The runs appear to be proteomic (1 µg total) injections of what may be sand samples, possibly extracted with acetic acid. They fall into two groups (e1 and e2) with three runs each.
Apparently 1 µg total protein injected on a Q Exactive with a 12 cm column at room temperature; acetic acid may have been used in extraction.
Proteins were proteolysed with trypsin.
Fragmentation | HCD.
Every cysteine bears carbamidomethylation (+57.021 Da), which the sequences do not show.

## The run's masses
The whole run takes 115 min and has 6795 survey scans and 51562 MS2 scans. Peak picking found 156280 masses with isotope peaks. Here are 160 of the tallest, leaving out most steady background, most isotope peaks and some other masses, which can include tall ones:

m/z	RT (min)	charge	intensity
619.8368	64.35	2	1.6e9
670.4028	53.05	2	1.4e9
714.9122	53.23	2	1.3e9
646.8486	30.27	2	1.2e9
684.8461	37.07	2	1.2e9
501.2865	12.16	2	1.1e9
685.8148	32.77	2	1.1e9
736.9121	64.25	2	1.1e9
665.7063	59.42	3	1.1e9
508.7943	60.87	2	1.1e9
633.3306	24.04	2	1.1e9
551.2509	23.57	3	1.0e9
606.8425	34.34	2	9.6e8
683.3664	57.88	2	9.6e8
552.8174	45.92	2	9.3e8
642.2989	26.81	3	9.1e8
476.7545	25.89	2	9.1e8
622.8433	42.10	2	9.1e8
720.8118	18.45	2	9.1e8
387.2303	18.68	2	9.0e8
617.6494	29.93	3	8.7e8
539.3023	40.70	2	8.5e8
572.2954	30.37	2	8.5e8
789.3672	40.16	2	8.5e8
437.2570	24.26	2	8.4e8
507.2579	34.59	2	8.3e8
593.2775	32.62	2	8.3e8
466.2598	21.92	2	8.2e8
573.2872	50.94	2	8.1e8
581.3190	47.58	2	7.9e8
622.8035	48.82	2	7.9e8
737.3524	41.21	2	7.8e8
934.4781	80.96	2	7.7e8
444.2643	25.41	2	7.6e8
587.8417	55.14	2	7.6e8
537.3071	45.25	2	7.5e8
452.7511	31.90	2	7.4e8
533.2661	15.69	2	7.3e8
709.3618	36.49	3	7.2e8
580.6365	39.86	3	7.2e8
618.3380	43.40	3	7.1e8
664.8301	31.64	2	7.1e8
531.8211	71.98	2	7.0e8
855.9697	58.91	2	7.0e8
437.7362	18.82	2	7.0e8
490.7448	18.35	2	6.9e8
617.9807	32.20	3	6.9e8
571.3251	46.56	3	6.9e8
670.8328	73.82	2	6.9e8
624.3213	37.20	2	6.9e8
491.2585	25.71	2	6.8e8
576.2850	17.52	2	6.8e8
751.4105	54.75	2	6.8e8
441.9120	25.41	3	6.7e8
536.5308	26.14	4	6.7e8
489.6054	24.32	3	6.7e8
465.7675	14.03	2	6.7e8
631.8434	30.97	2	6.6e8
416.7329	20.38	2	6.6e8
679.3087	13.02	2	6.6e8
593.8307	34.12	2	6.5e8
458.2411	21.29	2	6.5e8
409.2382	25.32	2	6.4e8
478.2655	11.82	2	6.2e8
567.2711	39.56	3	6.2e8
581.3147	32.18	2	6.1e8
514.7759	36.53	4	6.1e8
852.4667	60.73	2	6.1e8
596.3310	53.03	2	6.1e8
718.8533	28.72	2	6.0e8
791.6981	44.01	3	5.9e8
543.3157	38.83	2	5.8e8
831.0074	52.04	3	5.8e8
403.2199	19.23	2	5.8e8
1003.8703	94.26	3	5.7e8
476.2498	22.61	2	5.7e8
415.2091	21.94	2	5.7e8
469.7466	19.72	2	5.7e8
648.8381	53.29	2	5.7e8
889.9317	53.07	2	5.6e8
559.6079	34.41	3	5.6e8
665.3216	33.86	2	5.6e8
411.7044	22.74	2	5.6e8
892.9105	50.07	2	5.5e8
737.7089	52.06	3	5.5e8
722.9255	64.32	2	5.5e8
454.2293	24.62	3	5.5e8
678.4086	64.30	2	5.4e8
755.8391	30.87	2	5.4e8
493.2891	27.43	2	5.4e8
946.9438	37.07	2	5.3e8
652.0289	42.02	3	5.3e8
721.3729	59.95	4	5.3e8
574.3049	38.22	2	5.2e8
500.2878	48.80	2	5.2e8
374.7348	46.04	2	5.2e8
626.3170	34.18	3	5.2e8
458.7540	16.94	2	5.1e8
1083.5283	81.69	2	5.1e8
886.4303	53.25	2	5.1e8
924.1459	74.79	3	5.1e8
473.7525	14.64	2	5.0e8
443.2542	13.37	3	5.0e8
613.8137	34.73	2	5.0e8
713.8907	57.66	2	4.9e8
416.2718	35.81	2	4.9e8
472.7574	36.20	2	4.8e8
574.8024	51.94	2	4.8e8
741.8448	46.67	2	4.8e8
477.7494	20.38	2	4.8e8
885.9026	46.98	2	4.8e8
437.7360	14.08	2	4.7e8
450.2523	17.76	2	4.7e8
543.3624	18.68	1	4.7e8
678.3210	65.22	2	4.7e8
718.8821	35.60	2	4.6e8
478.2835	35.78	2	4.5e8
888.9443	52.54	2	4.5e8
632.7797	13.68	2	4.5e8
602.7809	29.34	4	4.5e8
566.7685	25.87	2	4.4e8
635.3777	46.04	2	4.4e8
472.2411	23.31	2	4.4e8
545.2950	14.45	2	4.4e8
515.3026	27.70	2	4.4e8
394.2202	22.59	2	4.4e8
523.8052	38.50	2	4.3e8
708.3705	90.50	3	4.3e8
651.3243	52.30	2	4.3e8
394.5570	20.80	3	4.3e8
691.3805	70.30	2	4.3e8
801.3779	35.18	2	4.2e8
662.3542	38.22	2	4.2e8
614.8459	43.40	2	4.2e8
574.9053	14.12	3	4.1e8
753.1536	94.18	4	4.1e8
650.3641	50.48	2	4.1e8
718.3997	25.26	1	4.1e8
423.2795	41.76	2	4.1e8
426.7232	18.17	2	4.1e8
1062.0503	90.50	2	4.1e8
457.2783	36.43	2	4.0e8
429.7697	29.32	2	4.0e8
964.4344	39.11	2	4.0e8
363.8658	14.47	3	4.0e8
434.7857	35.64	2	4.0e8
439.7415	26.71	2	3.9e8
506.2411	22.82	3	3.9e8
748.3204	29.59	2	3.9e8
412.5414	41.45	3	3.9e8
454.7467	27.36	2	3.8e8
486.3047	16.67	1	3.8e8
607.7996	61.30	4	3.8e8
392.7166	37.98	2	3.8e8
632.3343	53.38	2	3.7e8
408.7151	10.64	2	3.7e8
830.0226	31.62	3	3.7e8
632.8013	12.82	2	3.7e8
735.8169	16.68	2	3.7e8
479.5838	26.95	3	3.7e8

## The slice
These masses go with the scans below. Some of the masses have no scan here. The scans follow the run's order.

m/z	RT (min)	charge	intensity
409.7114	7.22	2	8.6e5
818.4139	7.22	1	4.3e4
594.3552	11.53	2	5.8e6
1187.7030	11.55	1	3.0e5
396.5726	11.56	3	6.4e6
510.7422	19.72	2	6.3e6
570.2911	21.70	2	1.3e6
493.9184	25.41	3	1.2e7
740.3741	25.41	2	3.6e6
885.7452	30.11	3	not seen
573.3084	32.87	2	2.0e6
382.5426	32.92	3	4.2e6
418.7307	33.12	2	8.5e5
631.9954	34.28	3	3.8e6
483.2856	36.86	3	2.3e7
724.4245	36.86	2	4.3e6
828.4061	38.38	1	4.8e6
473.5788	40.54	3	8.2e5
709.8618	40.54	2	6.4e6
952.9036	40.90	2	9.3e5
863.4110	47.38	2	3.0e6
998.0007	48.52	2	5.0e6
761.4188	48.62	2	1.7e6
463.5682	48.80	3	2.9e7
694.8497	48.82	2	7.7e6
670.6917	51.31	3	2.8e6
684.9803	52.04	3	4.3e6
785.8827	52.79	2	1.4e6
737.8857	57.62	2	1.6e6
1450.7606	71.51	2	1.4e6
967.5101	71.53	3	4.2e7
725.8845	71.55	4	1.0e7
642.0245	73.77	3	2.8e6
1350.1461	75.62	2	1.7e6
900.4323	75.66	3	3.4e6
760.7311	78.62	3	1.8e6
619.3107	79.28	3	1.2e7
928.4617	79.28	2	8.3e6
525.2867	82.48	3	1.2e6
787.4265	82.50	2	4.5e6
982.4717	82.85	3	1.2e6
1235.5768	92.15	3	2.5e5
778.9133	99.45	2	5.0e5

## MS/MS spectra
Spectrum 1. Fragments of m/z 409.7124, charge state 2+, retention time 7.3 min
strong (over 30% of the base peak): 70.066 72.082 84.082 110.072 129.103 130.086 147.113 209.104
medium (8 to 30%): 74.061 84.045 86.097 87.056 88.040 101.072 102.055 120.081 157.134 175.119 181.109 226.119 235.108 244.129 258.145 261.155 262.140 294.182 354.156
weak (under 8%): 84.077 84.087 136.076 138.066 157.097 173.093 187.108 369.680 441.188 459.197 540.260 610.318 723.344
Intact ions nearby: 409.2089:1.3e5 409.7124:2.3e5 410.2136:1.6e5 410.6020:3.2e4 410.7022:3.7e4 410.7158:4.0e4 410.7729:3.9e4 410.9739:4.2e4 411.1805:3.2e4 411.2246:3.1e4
Ions assigned: 147.113 -> y1 +K, 261.155 -> y2 +N, 610.318 -> y5 +YSV, 209.104 -> b2 +HA, 459.197 -> b4 +YS, 129.103 -> y1-H2O, 130.086 -> y1-NH3, 244.129 -> y2-NH3, 354.156 -> b3-H2O, 441.188 -> b4-H2O, 540.260 -> b5-H2O, 181.109 -> a2, 72.082 -> immonium V, 84.082 -> immonium K-NH3, 87.056 -> immonium N, 110.072 -> immonium H, 136.076 -> immonium Y
Suggested sequence: HAYSVNK (very high)

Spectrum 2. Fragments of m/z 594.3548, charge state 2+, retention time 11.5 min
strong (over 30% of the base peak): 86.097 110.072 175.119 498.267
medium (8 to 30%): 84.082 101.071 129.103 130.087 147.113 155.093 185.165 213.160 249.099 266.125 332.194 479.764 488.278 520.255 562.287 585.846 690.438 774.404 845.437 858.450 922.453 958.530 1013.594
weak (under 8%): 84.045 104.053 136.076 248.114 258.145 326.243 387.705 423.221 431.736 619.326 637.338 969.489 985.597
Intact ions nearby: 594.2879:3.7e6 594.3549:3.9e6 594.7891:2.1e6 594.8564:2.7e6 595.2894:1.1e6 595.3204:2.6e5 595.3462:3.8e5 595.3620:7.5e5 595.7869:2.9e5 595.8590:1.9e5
Ions assigned: 175.119 -> y1 +R, 498.267 -> y4 +PPE, 431.736 -> y7 2+ +AHR, 488.278 -> y8 2+ +I, 213.160 -> b2 +VL, 326.243 -> b3 +I, 690.438 -> b6 +AHR, 1013.594 -> b9 +PPE, 637.338 -> y5-NH3, 774.404 -> y6-NH3, 387.705 -> y6-NH3 2+, 845.437 -> y7-NH3, 423.221 -> y7-NH3 2+, 958.530 -> y8-NH3, 479.764 -> y8-NH3 2+, 185.165 -> a2, 985.597 -> a9, 585.846 -> precursor-NH3 2+, 84.045 -> immonium E-H2O, 86.097 -> immonium L/I, 110.072 -> immonium H
Suggested sequence: VLIAHRPPER (high)

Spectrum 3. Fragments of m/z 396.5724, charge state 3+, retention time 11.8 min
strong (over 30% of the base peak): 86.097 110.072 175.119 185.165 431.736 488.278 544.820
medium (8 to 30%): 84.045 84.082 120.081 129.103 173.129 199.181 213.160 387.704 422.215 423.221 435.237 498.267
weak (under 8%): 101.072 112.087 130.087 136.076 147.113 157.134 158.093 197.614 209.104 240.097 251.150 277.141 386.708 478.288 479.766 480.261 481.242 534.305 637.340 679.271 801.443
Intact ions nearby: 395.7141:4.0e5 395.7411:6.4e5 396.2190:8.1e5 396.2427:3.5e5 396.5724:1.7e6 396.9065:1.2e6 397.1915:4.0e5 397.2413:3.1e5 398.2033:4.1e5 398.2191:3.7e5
The same neutral mass as scan 2, at another charge and at about the same time. The peaks in common include scan 2's b2, y1, y4, y7 2+ and y8 2+.
Ions assigned: 175.119 -> y1 +R, 498.267 -> y4 +PPE, 431.736 -> y7 2+ +AHR, 488.278 -> y8 2+ +I, 544.820 -> y9 2+ +L, 213.160 -> b2 +VL, 158.093 -> y1-NH3, 480.261 -> y4-H2O, 481.242 -> y4-NH3, 637.340 -> y5-NH3, 387.704 -> y6-NH3 2+, 423.221 -> y7-NH3 2+, 479.766 -> y8-NH3 2+, 185.165 -> a2, 209.104 -> int(AH), 478.288 -> int(IAHR), 84.045 -> immonium E-H2O, 86.097 -> immonium L/I, 110.072 -> immonium H, 112.087 -> immonium R-NH3
Suggested sequence: VLIAHRPPER (very high)

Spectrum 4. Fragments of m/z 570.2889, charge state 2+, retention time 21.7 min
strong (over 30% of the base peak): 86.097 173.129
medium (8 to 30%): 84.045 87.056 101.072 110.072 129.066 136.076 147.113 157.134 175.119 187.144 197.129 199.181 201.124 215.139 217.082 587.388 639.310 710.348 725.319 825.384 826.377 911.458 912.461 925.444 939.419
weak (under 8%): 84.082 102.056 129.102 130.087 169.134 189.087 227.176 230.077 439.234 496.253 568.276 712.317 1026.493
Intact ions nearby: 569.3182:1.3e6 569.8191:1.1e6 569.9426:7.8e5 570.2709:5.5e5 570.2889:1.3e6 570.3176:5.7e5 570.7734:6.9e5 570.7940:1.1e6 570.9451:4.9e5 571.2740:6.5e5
Ions assigned: 175.119 -> y1 +R, 496.253 -> y4 +TYG, 725.319 -> y7 +GGD, 826.377 -> y8 +T, 925.444 -> y9 +V, 1026.493 -> y10 +T, 215.139 -> b2 +IT, 197.129 -> b2-H2O, 187.144 -> a2, 173.129 -> int(TV-CO), 189.087 -> int(DT-CO), 201.124 -> int(TV), 217.082 -> int(DT), 230.077 -> int(GGD), 86.097 -> immonium L/I, 136.076 -> immonium Y
Suggested sequence: ITVTGGDTYGR (very high)

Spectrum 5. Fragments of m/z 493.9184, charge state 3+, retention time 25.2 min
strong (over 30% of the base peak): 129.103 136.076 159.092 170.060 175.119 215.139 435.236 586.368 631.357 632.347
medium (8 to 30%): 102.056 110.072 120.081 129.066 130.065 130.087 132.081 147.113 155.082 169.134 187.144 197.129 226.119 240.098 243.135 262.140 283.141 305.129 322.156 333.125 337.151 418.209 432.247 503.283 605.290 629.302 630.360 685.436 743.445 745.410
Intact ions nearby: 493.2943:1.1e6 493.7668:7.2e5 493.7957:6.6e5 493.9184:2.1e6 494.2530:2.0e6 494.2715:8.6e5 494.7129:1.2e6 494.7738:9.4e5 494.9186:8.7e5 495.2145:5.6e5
Ions assigned: 175.119 -> y1 +R, 435.236 -> y3 +PY, 631.357 -> y5 +PV, 418.209 -> y3-NH3, 322.156 -> a2, 102.056 -> immonium E, 136.076 -> immonium Y, 159.092 -> immonium W
Suggested sequence: WYEQNKPVPYR (high)

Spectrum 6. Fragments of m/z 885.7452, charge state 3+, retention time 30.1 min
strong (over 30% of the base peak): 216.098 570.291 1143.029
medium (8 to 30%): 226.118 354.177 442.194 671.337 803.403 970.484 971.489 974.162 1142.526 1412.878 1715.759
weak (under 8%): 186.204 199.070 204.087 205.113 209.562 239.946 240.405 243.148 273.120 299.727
Ions assigned: 570.291 -> y5, 671.337 -> y6 +T, 970.484 -> y9 +PTT, 1715.759 -> y15, 1142.526 -> y21 2+, 226.118 -> b3-H2O, 354.177 -> b4-H2O, 216.098 -> int(SQ), 971.489 -> y9 isotope, 1143.029 -> y21 2+ isotope
Suggested sequence: GVSQPSSPISNHDDYTPTTTPPNDK (low)

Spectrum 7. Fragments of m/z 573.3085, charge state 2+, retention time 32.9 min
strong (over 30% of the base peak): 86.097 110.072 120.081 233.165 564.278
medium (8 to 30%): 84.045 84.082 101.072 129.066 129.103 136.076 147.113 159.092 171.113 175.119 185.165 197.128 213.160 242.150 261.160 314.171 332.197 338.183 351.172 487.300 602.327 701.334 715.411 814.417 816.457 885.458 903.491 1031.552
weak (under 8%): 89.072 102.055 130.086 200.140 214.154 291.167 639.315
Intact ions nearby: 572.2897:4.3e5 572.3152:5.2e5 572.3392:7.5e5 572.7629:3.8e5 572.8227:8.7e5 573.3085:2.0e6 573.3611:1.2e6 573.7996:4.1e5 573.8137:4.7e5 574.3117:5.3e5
Ions assigned: 175.119 -> y1 +R, 338.183 -> y2 +Y, 564.278 -> y4 +PE, 701.334 -> y5 +H, 351.172 -> y5 2+, 814.417 -> y6 +L, 885.458 -> y7 +A, 261.160 -> b2 +FL, 332.197 -> b3 +A, 233.165 -> a2, 84.045 -> immonium E-H2O, 86.097 -> immonium L/I, 102.055 -> immonium E, 110.072 -> immonium H, 120.081 -> immonium F, 136.076 -> immonium Y
Suggested sequence: FLALHPEYR (very high)

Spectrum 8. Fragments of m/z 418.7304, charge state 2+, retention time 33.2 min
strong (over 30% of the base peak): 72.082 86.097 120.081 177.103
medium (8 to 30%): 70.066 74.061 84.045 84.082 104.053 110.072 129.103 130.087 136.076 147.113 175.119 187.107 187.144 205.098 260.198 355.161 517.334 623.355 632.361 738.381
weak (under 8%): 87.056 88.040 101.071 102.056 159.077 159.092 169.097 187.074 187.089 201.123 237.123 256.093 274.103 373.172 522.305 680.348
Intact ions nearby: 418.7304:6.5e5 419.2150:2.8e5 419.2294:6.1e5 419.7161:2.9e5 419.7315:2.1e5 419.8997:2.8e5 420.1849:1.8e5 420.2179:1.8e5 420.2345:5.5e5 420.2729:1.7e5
Ions assigned: 147.113 -> y1 +K, 260.198 -> y2 +L, 517.334 -> y5 +ASV, 632.361 -> y6 +D, 205.098 -> b2 +GF, 129.103 -> y1-H2O, 130.087 -> y1-NH3, 187.089 -> b2-H2O, 177.103 -> a2, 159.077 -> int(AS), 169.097 -> int(SV-H2O), 187.107 -> int(SV), 256.093 -> int(DAS-H2O), 274.103 -> int(DAS), 373.172 -> int(DASV), 72.082 -> immonium V, 84.082 -> immonium K-NH3, 86.097 -> immonium L/I, 88.040 -> immonium D, 120.081 -> immonium F
Suggested sequence: GFDASVLK (very high)

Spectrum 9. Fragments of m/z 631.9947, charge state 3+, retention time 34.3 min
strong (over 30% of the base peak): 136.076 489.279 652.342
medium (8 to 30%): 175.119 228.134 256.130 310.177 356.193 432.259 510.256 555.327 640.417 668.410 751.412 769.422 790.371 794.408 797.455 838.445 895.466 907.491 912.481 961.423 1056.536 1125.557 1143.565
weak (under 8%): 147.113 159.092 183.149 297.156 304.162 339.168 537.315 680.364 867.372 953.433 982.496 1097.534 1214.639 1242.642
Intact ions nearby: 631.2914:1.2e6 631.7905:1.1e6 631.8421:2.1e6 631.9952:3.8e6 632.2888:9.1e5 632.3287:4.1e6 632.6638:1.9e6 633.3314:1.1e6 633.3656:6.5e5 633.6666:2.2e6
Ions assigned: 175.119 -> y1 +R, 432.259 -> y4 +GSI, 489.279 -> y5 +G, 652.342 -> y6 +Y, 751.412 -> y7 +V, 838.445 -> y8 +S, 895.466 -> y9 +G, 982.496 -> y10 +S, 1097.534 -> y11 +D, 555.327 -> b5, 668.410 -> b6 +I, 797.455 -> b7 +E, 912.481 -> b8 +D, 1056.536 -> b10 +SG, 1143.565 -> b11 +S, 1242.642 -> b12 +V, 537.315 -> b5-H2O, 1125.557 -> b11-H2O, 640.417 -> a6, 1214.639 -> a12, 136.076 -> immonium Y
Suggested sequence: RPISTIEDSGSVYGGSIR (very high)

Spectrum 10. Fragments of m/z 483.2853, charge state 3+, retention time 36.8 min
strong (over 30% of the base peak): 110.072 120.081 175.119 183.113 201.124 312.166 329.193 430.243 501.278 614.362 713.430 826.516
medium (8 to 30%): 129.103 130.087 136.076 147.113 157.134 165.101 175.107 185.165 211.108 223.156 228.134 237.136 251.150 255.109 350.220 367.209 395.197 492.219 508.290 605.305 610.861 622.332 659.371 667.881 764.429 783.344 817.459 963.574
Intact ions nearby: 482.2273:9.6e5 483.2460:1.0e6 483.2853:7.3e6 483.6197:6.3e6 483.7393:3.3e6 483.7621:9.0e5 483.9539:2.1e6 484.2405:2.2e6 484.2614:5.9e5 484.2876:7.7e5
Ions assigned: 175.119 -> y1 +R, 329.193 -> y3 +PG, 165.101 -> y3 2+, 430.243 -> y4 +T, 501.278 -> y5 +A, 614.362 -> y6 +I, 713.430 -> y7 +V, 826.516 -> y8 +L, 963.574 -> y9 +H, 610.861 -> y12 2+ +GTV, 667.881 -> y13 2+ +N, 228.134 -> b2 +LN, 622.332 -> b6, 312.166 -> y3-NH3, 659.371 -> y13-NH3 2+, 211.108 -> b2-NH3, 605.305 -> b6-NH3, 817.459 -> b8-NH3, 183.113 -> int(TV-H2O), 201.124 -> int(TV), 223.156 -> int(HL-CO), 237.136 -> int(VH), 251.150 -> int(HL), 350.220 -> int(VHL), 110.072 -> immonium H
Suggested sequence: LNGTVHLVIATPGR (very high)

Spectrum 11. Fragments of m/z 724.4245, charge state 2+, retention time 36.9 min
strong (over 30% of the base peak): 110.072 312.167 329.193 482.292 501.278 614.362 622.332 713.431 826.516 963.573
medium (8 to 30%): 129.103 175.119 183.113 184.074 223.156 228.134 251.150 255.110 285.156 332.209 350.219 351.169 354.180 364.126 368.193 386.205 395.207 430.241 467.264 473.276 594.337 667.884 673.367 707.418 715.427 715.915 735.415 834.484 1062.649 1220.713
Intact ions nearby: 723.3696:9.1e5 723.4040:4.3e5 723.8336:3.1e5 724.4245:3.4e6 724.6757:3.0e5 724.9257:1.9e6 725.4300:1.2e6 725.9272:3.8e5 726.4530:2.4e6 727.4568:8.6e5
Same neutral mass as scan 10, in a different charge state and at about the same time. Shared peaks include scan 10's y3, y4, y5, y6, y7, y8, y9 and y13 2+.
Ions assigned: 175.119 -> y1 +R, 329.193 -> y3 +PG, 430.241 -> y4 +T, 501.278 -> y5 +A, 614.362 -> y6 +I, 713.431 -> y7 +V, 826.516 -> y8 +L, 963.573 -> y9 +H, 482.292 -> y9 2+, 1062.649 -> y10 +V, 1220.713 -> y12 +GT, 667.884 -> y13 2+ +N, 228.134 -> b2 +LN, 285.156 -> b3 +G, 386.205 -> b4 +T, 622.332 -> b6 +VH, 735.415 -> b7 +L, 834.484 -> b8 +V, 312.167 -> y3-NH3, 368.193 -> b4-H2O, 467.264 -> b5-H2O, 594.337 -> a6, 707.418 -> a7, 715.915 -> precursor-NH3 2+, 223.156 -> int(HL-CO), 251.150 -> int(HL), 350.219 -> int(VHL), 395.207 -> int(GTVH), 110.072 -> immonium H
Suggested sequence: LNGTVHLVIATPGR (very high)

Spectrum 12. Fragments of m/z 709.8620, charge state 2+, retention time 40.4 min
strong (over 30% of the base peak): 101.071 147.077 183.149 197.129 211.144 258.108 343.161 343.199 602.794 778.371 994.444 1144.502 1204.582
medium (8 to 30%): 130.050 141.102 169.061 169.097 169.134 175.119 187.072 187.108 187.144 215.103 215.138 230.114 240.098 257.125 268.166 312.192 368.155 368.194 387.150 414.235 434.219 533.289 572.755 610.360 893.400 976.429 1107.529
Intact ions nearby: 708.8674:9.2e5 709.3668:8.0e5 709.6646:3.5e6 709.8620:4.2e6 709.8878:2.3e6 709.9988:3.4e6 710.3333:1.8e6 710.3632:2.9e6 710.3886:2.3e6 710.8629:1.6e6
Ions assigned: 175.119 -> y1 +R, 434.219 -> y3 +VC, 533.289 -> y4 +V, 778.371 -> y6 +NM, 893.400 -> y7 +D, 994.444 -> y8 +T, 1107.529 -> y9 +I, 1204.582 -> y10 +P, 602.794 -> y10 2+, 215.138 -> b2 +IT, 312.192 -> b3 +P, 976.429 -> y8-H2O, 197.129 -> b2-H2O, 187.144 -> a2
Suggested sequence: ITPITDNMVVCR (very high)
Likely interfering peptide: DVQVPAAQPVAPVQ (2+), giving 147.077 -> y1, 215.103 -> b2, 343.161 -> b3, 343.199 -> y3, 414.235 -> y4, 610.360 -> y6

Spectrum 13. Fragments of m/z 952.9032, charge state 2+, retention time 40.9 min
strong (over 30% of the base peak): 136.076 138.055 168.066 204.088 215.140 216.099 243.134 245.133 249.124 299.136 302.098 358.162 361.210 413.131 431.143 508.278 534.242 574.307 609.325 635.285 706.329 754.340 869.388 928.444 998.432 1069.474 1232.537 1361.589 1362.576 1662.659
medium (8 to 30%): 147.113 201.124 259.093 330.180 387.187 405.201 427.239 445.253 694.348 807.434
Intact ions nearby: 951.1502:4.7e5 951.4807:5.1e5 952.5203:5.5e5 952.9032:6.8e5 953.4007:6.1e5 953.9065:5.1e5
Ions assigned: 147.113 -> y1 +K, 405.201 -> y3 +EE, 534.242 -> y4 +E, 635.285 -> y5 +T, 706.329 -> y6 +A, 869.388 -> y7 +Y, 998.432 -> y8 +E, 1069.474 -> y9 +A, 1232.537 -> y10 +Y, 1361.589 -> y11 +E, 1662.659 -> y14 +DGE, 243.134 -> b2 +LE, 358.162 -> b3 +D, 387.187 -> y3-H2O, 215.140 -> a2, 259.093 -> int(EE), 302.098 -> int(EDG), 431.143 -> int(EDGE), 136.076 -> immonium Y
Suggested sequence: LEDGEEYAEYATEEEK (very high)

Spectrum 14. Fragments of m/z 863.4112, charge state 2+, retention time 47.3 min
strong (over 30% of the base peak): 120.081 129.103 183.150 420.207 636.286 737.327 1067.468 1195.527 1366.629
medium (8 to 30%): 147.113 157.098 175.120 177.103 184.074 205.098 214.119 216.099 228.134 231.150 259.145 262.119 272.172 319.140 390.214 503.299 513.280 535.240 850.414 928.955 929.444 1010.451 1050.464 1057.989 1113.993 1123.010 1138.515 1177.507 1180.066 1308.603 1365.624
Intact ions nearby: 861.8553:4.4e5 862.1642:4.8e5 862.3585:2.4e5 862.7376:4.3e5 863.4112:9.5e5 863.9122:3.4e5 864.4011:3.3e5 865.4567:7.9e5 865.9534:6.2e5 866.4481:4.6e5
Ions assigned: 147.113 -> y1 +K, 420.207 -> y4 +SGE, 535.240 -> y5 +D, 636.286 -> y6 +T, 737.327 -> y7 +T, 850.414 -> y8 +L, 1010.451 -> y9 +C, 1067.468 -> y10 +G, 1138.515 -> y11 +A, 1195.527 -> y12 +G, 1308.603 -> y13 +L, 1365.624 -> y14 +G, 157.098 -> b2 +GV, 214.119 -> b3 +G, 1177.507 -> y12-H2O, 513.280 -> b6-H2O, 129.103 -> a2, 177.103 -> int(GF-CO), 205.098 -> int(GF), 228.134 -> int(GLG), 262.119 -> int(GFG), 120.081 -> immonium F, 1366.629 -> y14 isotope
Suggested sequence: GVGFGLGAGCLTTDSGEK (very high)

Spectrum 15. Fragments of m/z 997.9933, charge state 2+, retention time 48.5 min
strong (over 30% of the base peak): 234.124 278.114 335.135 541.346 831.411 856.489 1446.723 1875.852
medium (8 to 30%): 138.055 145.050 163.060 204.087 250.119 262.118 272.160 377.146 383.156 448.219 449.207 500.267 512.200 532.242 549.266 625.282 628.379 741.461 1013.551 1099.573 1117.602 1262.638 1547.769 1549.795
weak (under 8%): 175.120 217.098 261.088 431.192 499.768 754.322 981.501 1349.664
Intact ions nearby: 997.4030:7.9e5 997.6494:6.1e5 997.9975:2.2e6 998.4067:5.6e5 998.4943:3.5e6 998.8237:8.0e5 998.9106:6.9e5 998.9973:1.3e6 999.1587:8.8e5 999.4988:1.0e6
Ions assigned: 175.120 -> y1 +R, 499.768 -> y9 2+, 1099.573 -> y10 +T, 1262.638 -> y11 +Y, 1349.664 -> y12 +S, 1446.723 -> y13 +P, 1547.769 -> y14 +T, 278.114 -> b2 +NY, 335.135 -> b3 +G, 448.219 -> b4 +L, 549.266 -> b5 +T, 981.501 -> y9-NH3, 261.088 -> b2-NH3, 431.192 -> b4-NH3, 532.242 -> b5-NH3, 250.119 -> a2, 272.160 -> int(GLT), 500.267 -> y9 2+ isotope
Suggested sequence: NYGLTPSYTPPQLTAESR (very high)

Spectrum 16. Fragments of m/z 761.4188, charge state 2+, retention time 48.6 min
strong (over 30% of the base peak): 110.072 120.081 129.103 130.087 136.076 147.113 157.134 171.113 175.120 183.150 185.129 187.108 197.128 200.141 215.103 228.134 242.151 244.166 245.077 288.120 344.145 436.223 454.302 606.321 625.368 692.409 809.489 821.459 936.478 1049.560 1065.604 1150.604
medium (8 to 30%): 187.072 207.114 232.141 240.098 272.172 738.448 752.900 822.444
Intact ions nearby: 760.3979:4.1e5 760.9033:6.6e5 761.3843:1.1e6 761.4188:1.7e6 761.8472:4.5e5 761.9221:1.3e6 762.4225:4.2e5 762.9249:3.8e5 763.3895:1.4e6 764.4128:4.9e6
Ions assigned: 147.113 -> y1 +K, 244.166 -> y2 +P, 454.302 -> y4 +PL, 625.368 -> y6 +GN, 738.448 -> y7 +L, 809.489 -> y8 +A, 1065.604 -> y10 +QQ, 215.103 -> b2 +VD, 344.145 -> b3 +E, 129.103 -> y1-H2O, 130.087 -> y1-NH3, 936.478 -> b9-H2O, 187.108 -> a2, 752.900 -> precursor-NH3 2+, 242.151 -> int(ALG)
Suggested sequence: VDEIQQALGNPLPK (very high)

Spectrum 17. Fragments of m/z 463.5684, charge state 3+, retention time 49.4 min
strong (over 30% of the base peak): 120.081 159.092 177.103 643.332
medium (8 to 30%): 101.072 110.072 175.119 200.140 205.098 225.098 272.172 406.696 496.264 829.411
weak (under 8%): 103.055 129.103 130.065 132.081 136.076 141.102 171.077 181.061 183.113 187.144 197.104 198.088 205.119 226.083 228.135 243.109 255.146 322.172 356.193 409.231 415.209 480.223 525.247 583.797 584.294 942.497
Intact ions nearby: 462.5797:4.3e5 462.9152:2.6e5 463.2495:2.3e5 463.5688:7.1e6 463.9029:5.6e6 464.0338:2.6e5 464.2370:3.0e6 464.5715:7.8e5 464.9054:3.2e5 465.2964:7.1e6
Ions assigned: 175.119 -> y1 +R, 272.172 -> y2 +P, 409.231 -> y3 +H, 205.119 -> y3 2+, 496.264 -> y4 +S, 643.332 -> y5 +F, 322.172 -> y5 2+, 829.411 -> y6 +W, 415.209 -> y6 2+, 942.497 -> y7 +L, 205.098 -> b2 +GF, 255.146 -> y2-NH3, 406.696 -> y6-NH3 2+, 583.797 -> y9-H2O 2+, 584.294 -> y9-NH3 2+, 177.103 -> a2, 197.104 -> int(SH-CO), 200.140 -> int(NL-CO), 225.098 -> int(SH), 228.135 -> int(NL), 243.109 -> int(QN), 356.193 -> int(QNL), 101.072 -> immonium Q, 110.072 -> immonium H, 120.081 -> immonium F, 159.092 -> immonium W
Suggested sequence: GFQNLWFSHPR (very high)

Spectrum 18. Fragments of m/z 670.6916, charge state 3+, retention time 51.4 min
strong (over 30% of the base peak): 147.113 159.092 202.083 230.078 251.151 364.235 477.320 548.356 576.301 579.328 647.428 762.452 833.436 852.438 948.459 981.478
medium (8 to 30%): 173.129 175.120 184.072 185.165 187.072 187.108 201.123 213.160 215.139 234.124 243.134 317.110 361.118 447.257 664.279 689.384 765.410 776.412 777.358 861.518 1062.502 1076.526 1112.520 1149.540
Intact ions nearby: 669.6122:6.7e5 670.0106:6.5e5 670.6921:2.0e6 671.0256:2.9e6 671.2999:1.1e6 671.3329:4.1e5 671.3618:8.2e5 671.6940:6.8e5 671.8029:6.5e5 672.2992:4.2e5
Ions assigned: 147.113 -> y1 +K, 447.257 -> y4 +NSV, 576.301 -> y5 +E, 689.384 -> y6 +L, 776.412 -> y7 +S, 833.436 -> y8 +G, 948.459 -> y9 +D, 1062.502 -> y10 +N, 1149.540 -> y11 +S, 251.151 -> b2 +LH, 364.235 -> b3 +L, 477.320 -> b4 +I, 548.356 -> b5 +A, 647.428 -> b6 +V, 762.452 -> b7 +D, 861.518 -> b8 +V, 173.129 -> int(SL-CO), 184.072 -> int(SN-H2O), 187.108 -> int(VS), 201.123 -> int(SL), 202.083 -> int(SN), 215.139 -> int(LE-CO), 243.134 -> int(LE), 317.110 -> int(SND)
Suggested sequence: LHLIAVDVSNDGSLENSVK (very high)
Likely interfering peptide: NDMESWYQLR (2+), giving 175.120 -> y1, 230.078 -> b2, 361.118 -> b3, 579.328 -> y4, 765.410 -> y5, 852.438 -> y6, 981.478 -> y7, 1112.520 -> y8

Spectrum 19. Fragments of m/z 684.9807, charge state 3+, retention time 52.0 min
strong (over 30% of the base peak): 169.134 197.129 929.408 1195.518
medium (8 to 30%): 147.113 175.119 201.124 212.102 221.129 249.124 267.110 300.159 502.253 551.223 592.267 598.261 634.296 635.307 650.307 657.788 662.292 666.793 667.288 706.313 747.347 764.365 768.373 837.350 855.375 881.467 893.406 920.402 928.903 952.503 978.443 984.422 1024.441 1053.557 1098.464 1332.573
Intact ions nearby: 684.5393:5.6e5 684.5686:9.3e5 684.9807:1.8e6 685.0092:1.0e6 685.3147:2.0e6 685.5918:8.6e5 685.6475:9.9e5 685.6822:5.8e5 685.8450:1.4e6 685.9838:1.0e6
Ions assigned: 175.119 -> y1 +R, 592.267 -> y5, 706.313 -> y6 +N, 837.350 -> y7 +M, 984.422 -> y8 +F, 1098.464 -> y9 +N, 1195.518 -> y10 +P, 598.261 -> y10 2+, 1332.573 -> y11 +H, 666.793 -> y11 2+, 855.375 -> y14 2+ +TFE, 928.903 -> y15 2+ +F, 978.443 -> y16 2+ +V, 197.129 -> b2 +PV, 657.788 -> y11-H2O 2+, 920.402 -> y15-NH3 2+, 169.134 -> a2, 212.102 -> int(PN), 221.129 -> int(FT-CO), 249.124 -> int(FT), 267.110 -> int(EH), 929.408 -> y15 2+ isotope
Suggested sequence: PVFTFEHPNFMNSSNER (very high)

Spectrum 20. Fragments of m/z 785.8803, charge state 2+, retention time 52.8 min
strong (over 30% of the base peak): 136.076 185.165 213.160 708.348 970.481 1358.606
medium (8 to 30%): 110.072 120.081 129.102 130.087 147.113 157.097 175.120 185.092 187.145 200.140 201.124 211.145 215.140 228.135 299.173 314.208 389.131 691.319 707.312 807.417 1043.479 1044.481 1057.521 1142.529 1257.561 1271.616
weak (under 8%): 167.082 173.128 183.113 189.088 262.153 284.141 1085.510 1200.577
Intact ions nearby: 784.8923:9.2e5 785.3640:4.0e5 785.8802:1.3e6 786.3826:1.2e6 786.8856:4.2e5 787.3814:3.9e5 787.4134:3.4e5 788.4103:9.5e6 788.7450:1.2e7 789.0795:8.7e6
Ions assigned: 175.120 -> y1 +R, 262.153 -> y2 +S, 708.348 -> y5 +PWY, 807.417 -> y6 +V, 970.481 -> y7 +Y, 1085.510 -> y8 +D, 1142.529 -> y9 +G, 1257.561 -> y10 +D, 1358.606 -> y11 +T, 213.160 -> b2 +IV, 314.208 -> b3 +T, 691.319 -> y5-NH3, 185.165 -> a2, 173.128 -> int(VT-CO), 183.113 -> int(VT-H2O), 201.124 -> int(VT), 284.141 -> int(PW), 389.131 -> int(TDGD), 136.076 -> immonium Y
Suggested sequence: IVTDGDYVPWYSR (very high)

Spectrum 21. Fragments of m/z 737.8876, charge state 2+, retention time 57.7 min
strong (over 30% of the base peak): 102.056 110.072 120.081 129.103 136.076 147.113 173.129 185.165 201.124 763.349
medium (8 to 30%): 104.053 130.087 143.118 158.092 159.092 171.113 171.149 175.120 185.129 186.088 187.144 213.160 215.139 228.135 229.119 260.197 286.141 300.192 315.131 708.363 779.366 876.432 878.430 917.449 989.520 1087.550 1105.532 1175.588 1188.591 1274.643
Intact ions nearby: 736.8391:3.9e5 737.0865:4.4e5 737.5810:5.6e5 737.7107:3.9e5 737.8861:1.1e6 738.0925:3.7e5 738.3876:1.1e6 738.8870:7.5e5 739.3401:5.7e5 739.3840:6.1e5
Ions assigned: 147.113 -> y1 +K, 260.197 -> y2 +L, 763.349 -> y7, 876.432 -> y8 +L, 989.520 -> y9 +L, 1175.588 -> y11 +AD, 1274.643 -> y12 +V, 201.124 -> b2 +TV, 300.192 -> b3 +V, 129.103 -> y1-H2O, 130.087 -> y1-NH3, 173.129 -> a2, 286.141 -> int(VAD), 102.056 -> immonium E
Suggested sequence: TVVADLLGSDEDLK (very high)

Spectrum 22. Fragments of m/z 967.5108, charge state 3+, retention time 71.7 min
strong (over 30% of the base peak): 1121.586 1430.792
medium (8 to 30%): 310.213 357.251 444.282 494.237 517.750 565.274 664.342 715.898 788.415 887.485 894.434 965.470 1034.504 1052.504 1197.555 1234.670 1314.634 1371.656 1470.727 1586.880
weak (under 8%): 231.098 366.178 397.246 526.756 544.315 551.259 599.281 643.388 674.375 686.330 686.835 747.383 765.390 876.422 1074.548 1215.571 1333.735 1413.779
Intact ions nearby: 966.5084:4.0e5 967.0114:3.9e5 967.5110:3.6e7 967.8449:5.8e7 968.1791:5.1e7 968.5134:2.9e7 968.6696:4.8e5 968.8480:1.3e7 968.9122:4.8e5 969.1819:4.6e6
Ions assigned: 357.251 -> y3 +PLK, 444.282 -> y4 +S, 674.375 -> y6 +TE, 788.415 -> y7 +N, 887.485 -> y8 +V, 1121.586 -> y10 +SF, 1234.670 -> y11 +I, 1333.735 -> y12 +V, 1430.792 -> y13 +P, 715.898 -> y13 2+, 1586.880 -> y15 +GV, 366.178 -> b3 +IDH, 494.237 -> b4 +Q, 565.274 -> b5 +A, 664.342 -> b6 +V, 765.390 -> b7 +T, 894.434 -> b8 +E, 965.470 -> b9 +A, 1052.504 -> b10 +S, 526.756 -> b10 2+, 1215.571 -> b11 +Y, 1314.634 -> b12 +V, 1371.656 -> b13 +G, 686.330 -> b13 2+, 1470.727 -> b14 +V, 747.383 -> b7-H2O, 876.422 -> b8-H2O, 517.750 -> b10-H2O 2+, 1197.555 -> b11-H2O, 599.281 -> b11-H2O 2+, 231.098 -> int(TE), 310.213 -> int(PVI), 397.246 -> int(PVIS), 544.315 -> int(PVISF), 686.835 -> b13 2+ isotope
Suggested sequence: IDHQAVTEASYVGVPVISFVNTESPLK (very high)

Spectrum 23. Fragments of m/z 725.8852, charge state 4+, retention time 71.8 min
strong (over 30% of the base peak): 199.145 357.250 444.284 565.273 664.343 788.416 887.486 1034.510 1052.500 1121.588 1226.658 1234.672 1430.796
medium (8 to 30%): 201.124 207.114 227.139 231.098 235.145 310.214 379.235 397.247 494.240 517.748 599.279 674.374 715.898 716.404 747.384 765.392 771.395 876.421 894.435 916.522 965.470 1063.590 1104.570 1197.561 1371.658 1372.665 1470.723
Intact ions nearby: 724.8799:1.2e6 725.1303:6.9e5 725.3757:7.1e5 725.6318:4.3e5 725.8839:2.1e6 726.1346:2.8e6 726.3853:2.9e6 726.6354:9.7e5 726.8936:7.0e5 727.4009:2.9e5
Same neutral mass as scan 22, at another charge and at about the same time. Shared peaks include that scan's y4, y6, y7, y8, y10, y11, y13 and y13 2+.
Ions assigned: 357.250 -> y3 +PLK, 444.284 -> y4 +S, 674.374 -> y6 +TE, 788.416 -> y7 +N, 887.486 -> y8 +V, 1121.588 -> y10 +SF, 1234.672 -> y11 +I, 1430.796 -> y13 +PV, 715.898 -> y13 2+, 494.240 -> b4, 565.273 -> b5 +A, 664.343 -> b6 +V, 765.392 -> b7 +T, 894.435 -> b8 +E, 965.470 -> b9 +A, 1052.500 -> b10 +S, 1371.658 -> b13 +YVG, 1470.723 -> b14 +V, 771.395 -> y7-NH3, 1104.570 -> y10-NH3, 747.384 -> b7-H2O, 876.421 -> b8-H2O, 517.748 -> b10-H2O 2+, 1197.561 -> b11-H2O, 599.279 -> b11-H2O 2+, 201.124 -> a2, 231.098 -> int(TE), 310.214 -> int(PVI), 397.247 -> int(PVIS), 716.404 -> y13 2+ isotope, 1372.665 -> b13 isotope
Suggested sequence: IDHQAVTEASYVGVPVISFVNTESPLK (very high)

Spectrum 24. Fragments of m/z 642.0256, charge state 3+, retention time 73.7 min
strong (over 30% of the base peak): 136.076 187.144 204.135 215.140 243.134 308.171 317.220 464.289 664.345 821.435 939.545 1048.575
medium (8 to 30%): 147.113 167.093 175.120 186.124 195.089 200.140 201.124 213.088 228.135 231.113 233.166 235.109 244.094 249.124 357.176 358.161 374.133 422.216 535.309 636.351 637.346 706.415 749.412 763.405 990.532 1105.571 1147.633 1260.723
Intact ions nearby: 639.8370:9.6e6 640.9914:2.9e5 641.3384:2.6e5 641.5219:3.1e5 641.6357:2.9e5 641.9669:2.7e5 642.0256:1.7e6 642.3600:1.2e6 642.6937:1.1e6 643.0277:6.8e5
Ions assigned: 147.113 -> y1 +K, 204.135 -> y2 +G, 317.220 -> y3 +I, 464.289 -> y4 +F, 706.415 -> y6 +EL, 821.435 -> y7 +D, 1048.575 -> y9 +NL, 1147.633 -> y10 +V, 1260.723 -> y11 +L, 243.134 -> b2 +IE, 357.176 -> b3 +N, 664.345 -> b6 +IGH, 990.532 -> b9 +LVN, 186.124 -> y2-H2O, 215.140 -> a2, 636.351 -> precursor-NH3 3+, 167.093 -> int(GH-CO), 195.089 -> int(GH), 200.140 -> int(NI-CO), 228.135 -> int(NI), 244.094 -> int(EN), 308.171 -> int(IGH), 358.161 -> int(LDE), 422.216 -> int(NIGH)
Suggested sequence: IENIGHLVNLDELFIGK (very high)

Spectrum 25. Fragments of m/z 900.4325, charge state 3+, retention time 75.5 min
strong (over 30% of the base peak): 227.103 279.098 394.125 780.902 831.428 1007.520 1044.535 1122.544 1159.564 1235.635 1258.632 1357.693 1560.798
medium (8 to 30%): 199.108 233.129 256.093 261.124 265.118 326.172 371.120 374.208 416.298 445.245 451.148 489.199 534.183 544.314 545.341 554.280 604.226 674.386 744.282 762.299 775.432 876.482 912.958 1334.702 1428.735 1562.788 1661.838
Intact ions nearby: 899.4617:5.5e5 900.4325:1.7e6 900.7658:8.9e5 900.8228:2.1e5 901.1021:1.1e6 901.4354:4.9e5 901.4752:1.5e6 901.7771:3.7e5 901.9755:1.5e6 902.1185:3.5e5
Ions assigned: 416.298 -> y3 +LRK, 545.341 -> y4 +E, 674.386 -> y5 +E, 775.432 -> y6 +T, 876.482 -> y7 +T, 1007.520 -> y8 +M, 1122.544 -> y9 +D, 1235.635 -> y10 +L, 1334.702 -> y11 +V, 1560.798 -> y13 +PE, 780.902 -> y13 2+, 1661.838 -> y14 +T, 831.428 -> y14 2+, 912.958 -> y15 2+ +Y, 489.199 -> b4, 604.226 -> b5 +D, 762.299 -> b7 +GT, 744.282 -> b7-H2O, 199.108 -> int(TP), 227.103 -> int(PE), 265.118 -> int(YT), 279.098 -> int(YD), 326.172 -> int(PEV), 394.125 -> int(YDD), 451.148 -> int(YDDG), 554.280 -> int(PEVLD)
Suggested sequence: [Gln->pyro-Glu]-QVYDDGTLYTPEVLDMTTEELRK (very high)

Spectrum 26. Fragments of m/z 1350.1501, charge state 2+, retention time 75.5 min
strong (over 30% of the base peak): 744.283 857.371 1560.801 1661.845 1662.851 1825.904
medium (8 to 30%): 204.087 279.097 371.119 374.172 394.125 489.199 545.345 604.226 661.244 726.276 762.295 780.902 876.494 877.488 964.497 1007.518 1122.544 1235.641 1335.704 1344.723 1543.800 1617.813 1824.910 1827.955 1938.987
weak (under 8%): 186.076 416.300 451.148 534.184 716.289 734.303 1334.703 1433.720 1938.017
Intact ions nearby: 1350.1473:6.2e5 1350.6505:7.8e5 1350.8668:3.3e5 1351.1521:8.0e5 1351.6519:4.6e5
Same neutral mass as scan 25, in a different charge state and at about the same time. The peaks in common include that scan's y4, y8, y9, y10, y11, y13, y13 2+ and y14.
Ions assigned: 416.300 -> y3 +LRK, 545.345 -> y4 +E, 1007.518 -> y8, 1122.544 -> y9 +D, 1235.641 -> y10 +L, 1334.703 -> y11 +V, 1560.801 -> y13 +PE, 780.902 -> y13 2+, 1661.845 -> y14 +T, 1824.910 -> y15 +Y, 1938.017 -> y16 +L, 374.172 -> b3 +[Gln->pyro-Glu]-QVY, 489.199 -> b4 +D, 604.226 -> b5 +D, 661.244 -> b6 +G, 762.295 -> b7 +T, 744.283 -> b7-H2O, 857.371 -> b8-H2O, 734.303 -> a7, 279.097 -> int(YD), 394.125 -> int(YDD), 451.148 -> int(YDDG), 1335.704 -> y11 isotope, 1662.851 -> y14 isotope, 1825.904 -> y15 isotope
Suggested sequence: [Gln->pyro-Glu]-QVYDDGTLYTPEVLDMTTEELRK (very high)

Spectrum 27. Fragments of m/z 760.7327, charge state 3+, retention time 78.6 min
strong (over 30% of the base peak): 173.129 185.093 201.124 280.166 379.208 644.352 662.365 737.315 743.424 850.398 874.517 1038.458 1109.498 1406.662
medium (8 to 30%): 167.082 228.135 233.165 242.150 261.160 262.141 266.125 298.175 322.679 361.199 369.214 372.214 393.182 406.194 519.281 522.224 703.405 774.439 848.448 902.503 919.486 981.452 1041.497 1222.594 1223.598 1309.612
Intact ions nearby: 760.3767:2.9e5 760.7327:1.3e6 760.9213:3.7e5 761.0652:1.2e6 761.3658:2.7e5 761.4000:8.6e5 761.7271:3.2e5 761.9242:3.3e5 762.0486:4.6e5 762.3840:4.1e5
Ions assigned: 262.141 -> y2 +DK, 393.182 -> y3 +M, 522.224 -> y4 +E, 737.315 -> y6 +SQ, 850.398 -> y7 +I, 1038.458 -> y9 +GM, 1109.498 -> y10 +A, 1222.594 -> y11 +L, 1309.612 -> y12 +S, 1406.662 -> y13 +P, 266.125 -> b2 +HQ, 379.208 -> b3 +L, 662.365 -> b6 +PVS, 874.517 -> b8 +VI, 361.199 -> b3-H2O, 644.352 -> b6-H2O, 322.679 -> b6-H2O 2+, 743.424 -> b7-H2O, 372.214 -> b7-H2O 2+, 167.082 -> int(PS-H2O), 173.129 -> int(SL-CO), 185.093 -> int(PS), 201.124 -> int(SL), 242.150 -> int(QL), 280.166 -> int(IPS-H2O), 298.175 -> int(IPS), 369.214 -> int(PSLA), 1223.598 -> y11 isotope
Suggested sequence: HQLPVSVIPSLAGMISQEMDK (very high)

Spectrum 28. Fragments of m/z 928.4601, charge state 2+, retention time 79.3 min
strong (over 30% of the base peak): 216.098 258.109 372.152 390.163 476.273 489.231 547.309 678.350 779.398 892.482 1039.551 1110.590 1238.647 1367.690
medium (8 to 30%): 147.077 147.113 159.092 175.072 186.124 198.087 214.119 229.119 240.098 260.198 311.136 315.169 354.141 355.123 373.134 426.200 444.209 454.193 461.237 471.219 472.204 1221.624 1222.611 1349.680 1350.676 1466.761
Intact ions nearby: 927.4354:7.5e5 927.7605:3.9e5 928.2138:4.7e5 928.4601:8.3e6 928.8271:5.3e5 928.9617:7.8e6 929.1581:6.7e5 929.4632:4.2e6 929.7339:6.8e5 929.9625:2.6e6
Ions assigned: 147.113 -> y1 +K, 260.198 -> y2 +I, 476.273 -> y4 +SE, 547.309 -> y5 +A, 678.350 -> y6 +M, 779.398 -> y7 +T, 892.482 -> y8 +L, 1039.551 -> y9 +F, 1110.590 -> y10 +A, 1238.647 -> y11 +Q, 1367.690 -> y12 +E, 1466.761 -> y13 +V, 175.072 -> b2 +SS, 390.163 -> b4 +TN, 489.231 -> b5 +V, 1221.624 -> y11-NH3, 1349.680 -> y12-H2O, 258.109 -> b3-H2O, 372.152 -> b4-H2O, 373.134 -> b4-NH3, 471.219 -> b5-H2O, 472.204 -> b5-NH3, 147.077 -> a2, 461.237 -> a5, 186.124 -> int(NV-CO), 198.087 -> int(TN-H2O), 214.119 -> int(NV), 216.098 -> int(TN), 229.119 -> int(VE), 315.169 -> int(TNV), 444.209 -> int(TNVE), 1350.676 -> y12-H2O isotope
Suggested sequence: SSTNVEQAFLTMASEIK (very high)

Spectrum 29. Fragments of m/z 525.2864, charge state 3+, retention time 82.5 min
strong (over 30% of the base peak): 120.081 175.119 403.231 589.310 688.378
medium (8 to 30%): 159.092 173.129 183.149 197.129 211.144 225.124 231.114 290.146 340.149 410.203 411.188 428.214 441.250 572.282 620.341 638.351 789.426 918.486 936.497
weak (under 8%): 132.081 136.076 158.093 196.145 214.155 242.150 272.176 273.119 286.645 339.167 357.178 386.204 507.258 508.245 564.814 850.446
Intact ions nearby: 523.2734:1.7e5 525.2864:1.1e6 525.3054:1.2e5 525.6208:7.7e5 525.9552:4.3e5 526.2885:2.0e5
Ions assigned: 175.119 -> y1 +R, 290.146 -> y2 +D, 403.231 -> y3 +L, 589.310 -> y4 +W, 688.378 -> y5 +V, 789.426 -> y6 +T, 936.497 -> y7 +F, 242.150 -> b2 +QL, 357.178 -> b3 +D, 428.214 -> b4 +A, 638.351 -> b6 +PL, 158.093 -> y1-NH3, 273.119 -> y2-NH3, 386.204 -> y3-NH3, 572.282 -> y4-NH3, 286.645 -> y4-NH3 2+, 918.486 -> y7-H2O, 564.814 -> y9-H2O 2+, 225.124 -> b2-NH3, 339.167 -> b3-H2O, 340.149 -> b3-NH3, 410.203 -> b4-H2O, 411.188 -> b4-NH3, 507.258 -> b5-H2O, 508.245 -> b5-NH3, 620.341 -> b6-H2O, 214.155 -> a2, 183.149 -> int(PL-CO), 211.144 -> int(PL), 120.081 -> immonium F, 159.092 -> immonium W
Suggested sequence: QLDAPLFTVWLDR (very high)

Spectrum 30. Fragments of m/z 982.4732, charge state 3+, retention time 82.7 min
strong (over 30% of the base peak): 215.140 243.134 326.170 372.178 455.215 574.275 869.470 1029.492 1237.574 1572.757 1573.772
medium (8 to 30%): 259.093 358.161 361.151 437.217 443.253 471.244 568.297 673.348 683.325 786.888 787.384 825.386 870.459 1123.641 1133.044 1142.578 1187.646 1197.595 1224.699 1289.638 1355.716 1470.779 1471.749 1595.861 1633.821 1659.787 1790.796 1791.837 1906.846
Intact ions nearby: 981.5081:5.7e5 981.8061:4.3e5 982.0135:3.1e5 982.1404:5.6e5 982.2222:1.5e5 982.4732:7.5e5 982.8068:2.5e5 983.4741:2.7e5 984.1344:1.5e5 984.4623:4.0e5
Ions assigned: 437.217 -> y3 +FDR, 574.275 -> y4 +H, 673.348 -> y5 +V, 869.470 -> y7 +PV, 1029.492 -> y8 +C, 1142.578 -> y9 +L, 1289.638 -> y10 +F, 1572.757 -> y13 +PGE, 786.888 -> y13 2+, 1659.787 -> y14 +S, 243.134 -> b2 +LE, 372.178 -> b3 +E, 471.244 -> b4 +V, 568.297 -> b5 +P, 215.140 -> a2, 443.253 -> a4, 259.093 -> int(EE), 326.170 -> int(EVP), 358.161 -> int(EEV), 455.215 -> int(EEVP), 683.325 -> int(PIDELD), 787.384 -> y13 2+ isotope, 1573.772 -> y13 isotope
Suggested sequence: LEEVPIDELDMSPGEFLCPVVHFDR selected as M+2 (very high)

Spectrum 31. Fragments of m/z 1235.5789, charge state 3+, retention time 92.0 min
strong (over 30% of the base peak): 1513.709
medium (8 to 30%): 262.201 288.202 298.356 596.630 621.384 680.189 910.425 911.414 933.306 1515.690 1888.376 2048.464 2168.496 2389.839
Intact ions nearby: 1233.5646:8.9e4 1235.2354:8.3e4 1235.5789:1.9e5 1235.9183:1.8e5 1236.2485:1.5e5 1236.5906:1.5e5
Ions assigned: 288.202 -> y2 +LR, 1513.709 -> y13, 910.425 -> b9
Suggested sequence: GHVTTDAPMPGSPMYTISAYIPVMDSFGFETDLR selected as M+1 (low)

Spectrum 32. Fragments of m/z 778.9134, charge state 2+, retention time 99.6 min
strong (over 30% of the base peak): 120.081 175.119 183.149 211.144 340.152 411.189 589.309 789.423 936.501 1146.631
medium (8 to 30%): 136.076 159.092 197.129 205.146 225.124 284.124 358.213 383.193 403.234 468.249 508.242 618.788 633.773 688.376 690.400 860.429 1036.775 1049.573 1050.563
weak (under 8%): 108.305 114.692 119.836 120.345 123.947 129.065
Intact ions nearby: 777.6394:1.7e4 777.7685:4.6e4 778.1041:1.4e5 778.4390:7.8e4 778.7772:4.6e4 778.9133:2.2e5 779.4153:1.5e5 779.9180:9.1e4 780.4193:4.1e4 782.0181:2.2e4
Compared with scan 29, the neutral mass is about 17.03 Da lighter. The peaks in common include that scan's y1, y3, y4, y5, y6 and y7. Moved by the same mass: that scan's b2 to 225.124, b3 to 340.152, b4 to 411.189.
Ions assigned: 175.119 -> y1 +R, 403.234 -> y3 +LD, 589.309 -> y4 +W, 688.376 -> y5 +V, 789.423 -> y6 +T, 936.501 -> y7 +F, 1049.573 -> y8 +L, 1146.631 -> y9 +P, 225.124 -> b2 +[Gln->pyro-Glu]-QL, 340.152 -> b3 +D, 411.189 -> b4 +A, 508.242 -> b5 +P, 197.129 -> a2, 383.193 -> a4, 183.149 -> int(PL-CO), 211.144 -> int(PL), 284.124 -> int(DAP), 358.213 -> int(PLF), 120.081 -> immonium F, 159.092 -> immonium W
Suggested sequence: [Gln->pyro-Glu]-QLDAPLFTVWLDR (very high)

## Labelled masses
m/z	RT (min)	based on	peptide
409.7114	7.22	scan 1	HAYSVNK
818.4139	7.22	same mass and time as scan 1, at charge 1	HAYSVNK
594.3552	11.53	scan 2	VLIAHRPPER
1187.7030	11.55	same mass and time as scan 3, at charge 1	VLIAHRPPER
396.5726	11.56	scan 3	VLIAHRPPER
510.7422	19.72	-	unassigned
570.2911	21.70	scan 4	ITVTGGDTYGR
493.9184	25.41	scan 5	WYEQNKPVPYR
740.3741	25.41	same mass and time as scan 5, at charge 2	WYEQNKPVPYR
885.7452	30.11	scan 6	GVSQPSSPISNHDDYTPTTTPPNDK (uncertain)
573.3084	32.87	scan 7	FLALHPEYR
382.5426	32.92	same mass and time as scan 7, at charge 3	FLALHPEYR
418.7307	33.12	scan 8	GFDASVLK
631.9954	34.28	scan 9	RPISTIEDSGSVYGGSIR
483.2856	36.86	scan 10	LNGTVHLVIATPGR
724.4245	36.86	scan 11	LNGTVHLVIATPGR
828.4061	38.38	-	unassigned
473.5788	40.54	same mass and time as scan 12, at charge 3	ITPITDNMVVCR
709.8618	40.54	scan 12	ITPITDNMVVCR
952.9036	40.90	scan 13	LEDGEEYAEYATEEEK
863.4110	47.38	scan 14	GVGFGLGAGCLTTDSGEK
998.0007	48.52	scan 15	NYGLTPSYTPPQLTAESR
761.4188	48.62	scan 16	VDEIQQALGNPLPK
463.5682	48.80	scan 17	GFQNLWFSHPR
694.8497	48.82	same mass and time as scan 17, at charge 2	GFQNLWFSHPR
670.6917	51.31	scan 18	LHLIAVDVSNDGSLENSVK
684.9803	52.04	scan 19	PVFTFEHPNFMNSSNER
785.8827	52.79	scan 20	IVTDGDYVPWYSR
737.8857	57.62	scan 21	TVVADLLGSDEDLK
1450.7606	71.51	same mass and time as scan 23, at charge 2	IDHQAVTEASYVGVPVISFVNTESPLK
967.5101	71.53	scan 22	IDHQAVTEASYVGVPVISFVNTESPLK
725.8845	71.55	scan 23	IDHQAVTEASYVGVPVISFVNTESPLK
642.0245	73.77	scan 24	IENIGHLVNLDELFIGK
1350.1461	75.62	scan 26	[Gln->pyro-Glu]-QVYDDGTLYTPEVLDMTTEELRK
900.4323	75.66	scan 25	[Gln->pyro-Glu]-QVYDDGTLYTPEVLDMTTEELRK
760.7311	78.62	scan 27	HQLPVSVIPSLAGMISQEMDK
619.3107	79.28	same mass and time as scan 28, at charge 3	SSTNVEQAFLTMASEIK
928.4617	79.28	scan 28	SSTNVEQAFLTMASEIK
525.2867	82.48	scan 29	QLDAPLFTVWLDR
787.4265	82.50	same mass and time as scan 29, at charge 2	QLDAPLFTVWLDR
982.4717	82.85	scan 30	LEEVPIDELDMSPGEFLCPVVHFDR selected as M+2
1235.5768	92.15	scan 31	GHVTTDAPMPGSPMYTISAYIPVMDSFGFETDLR selected as M+1 (uncertain)
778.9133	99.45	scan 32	[Gln->pyro-Glu]-QLDAPLFTVWLDR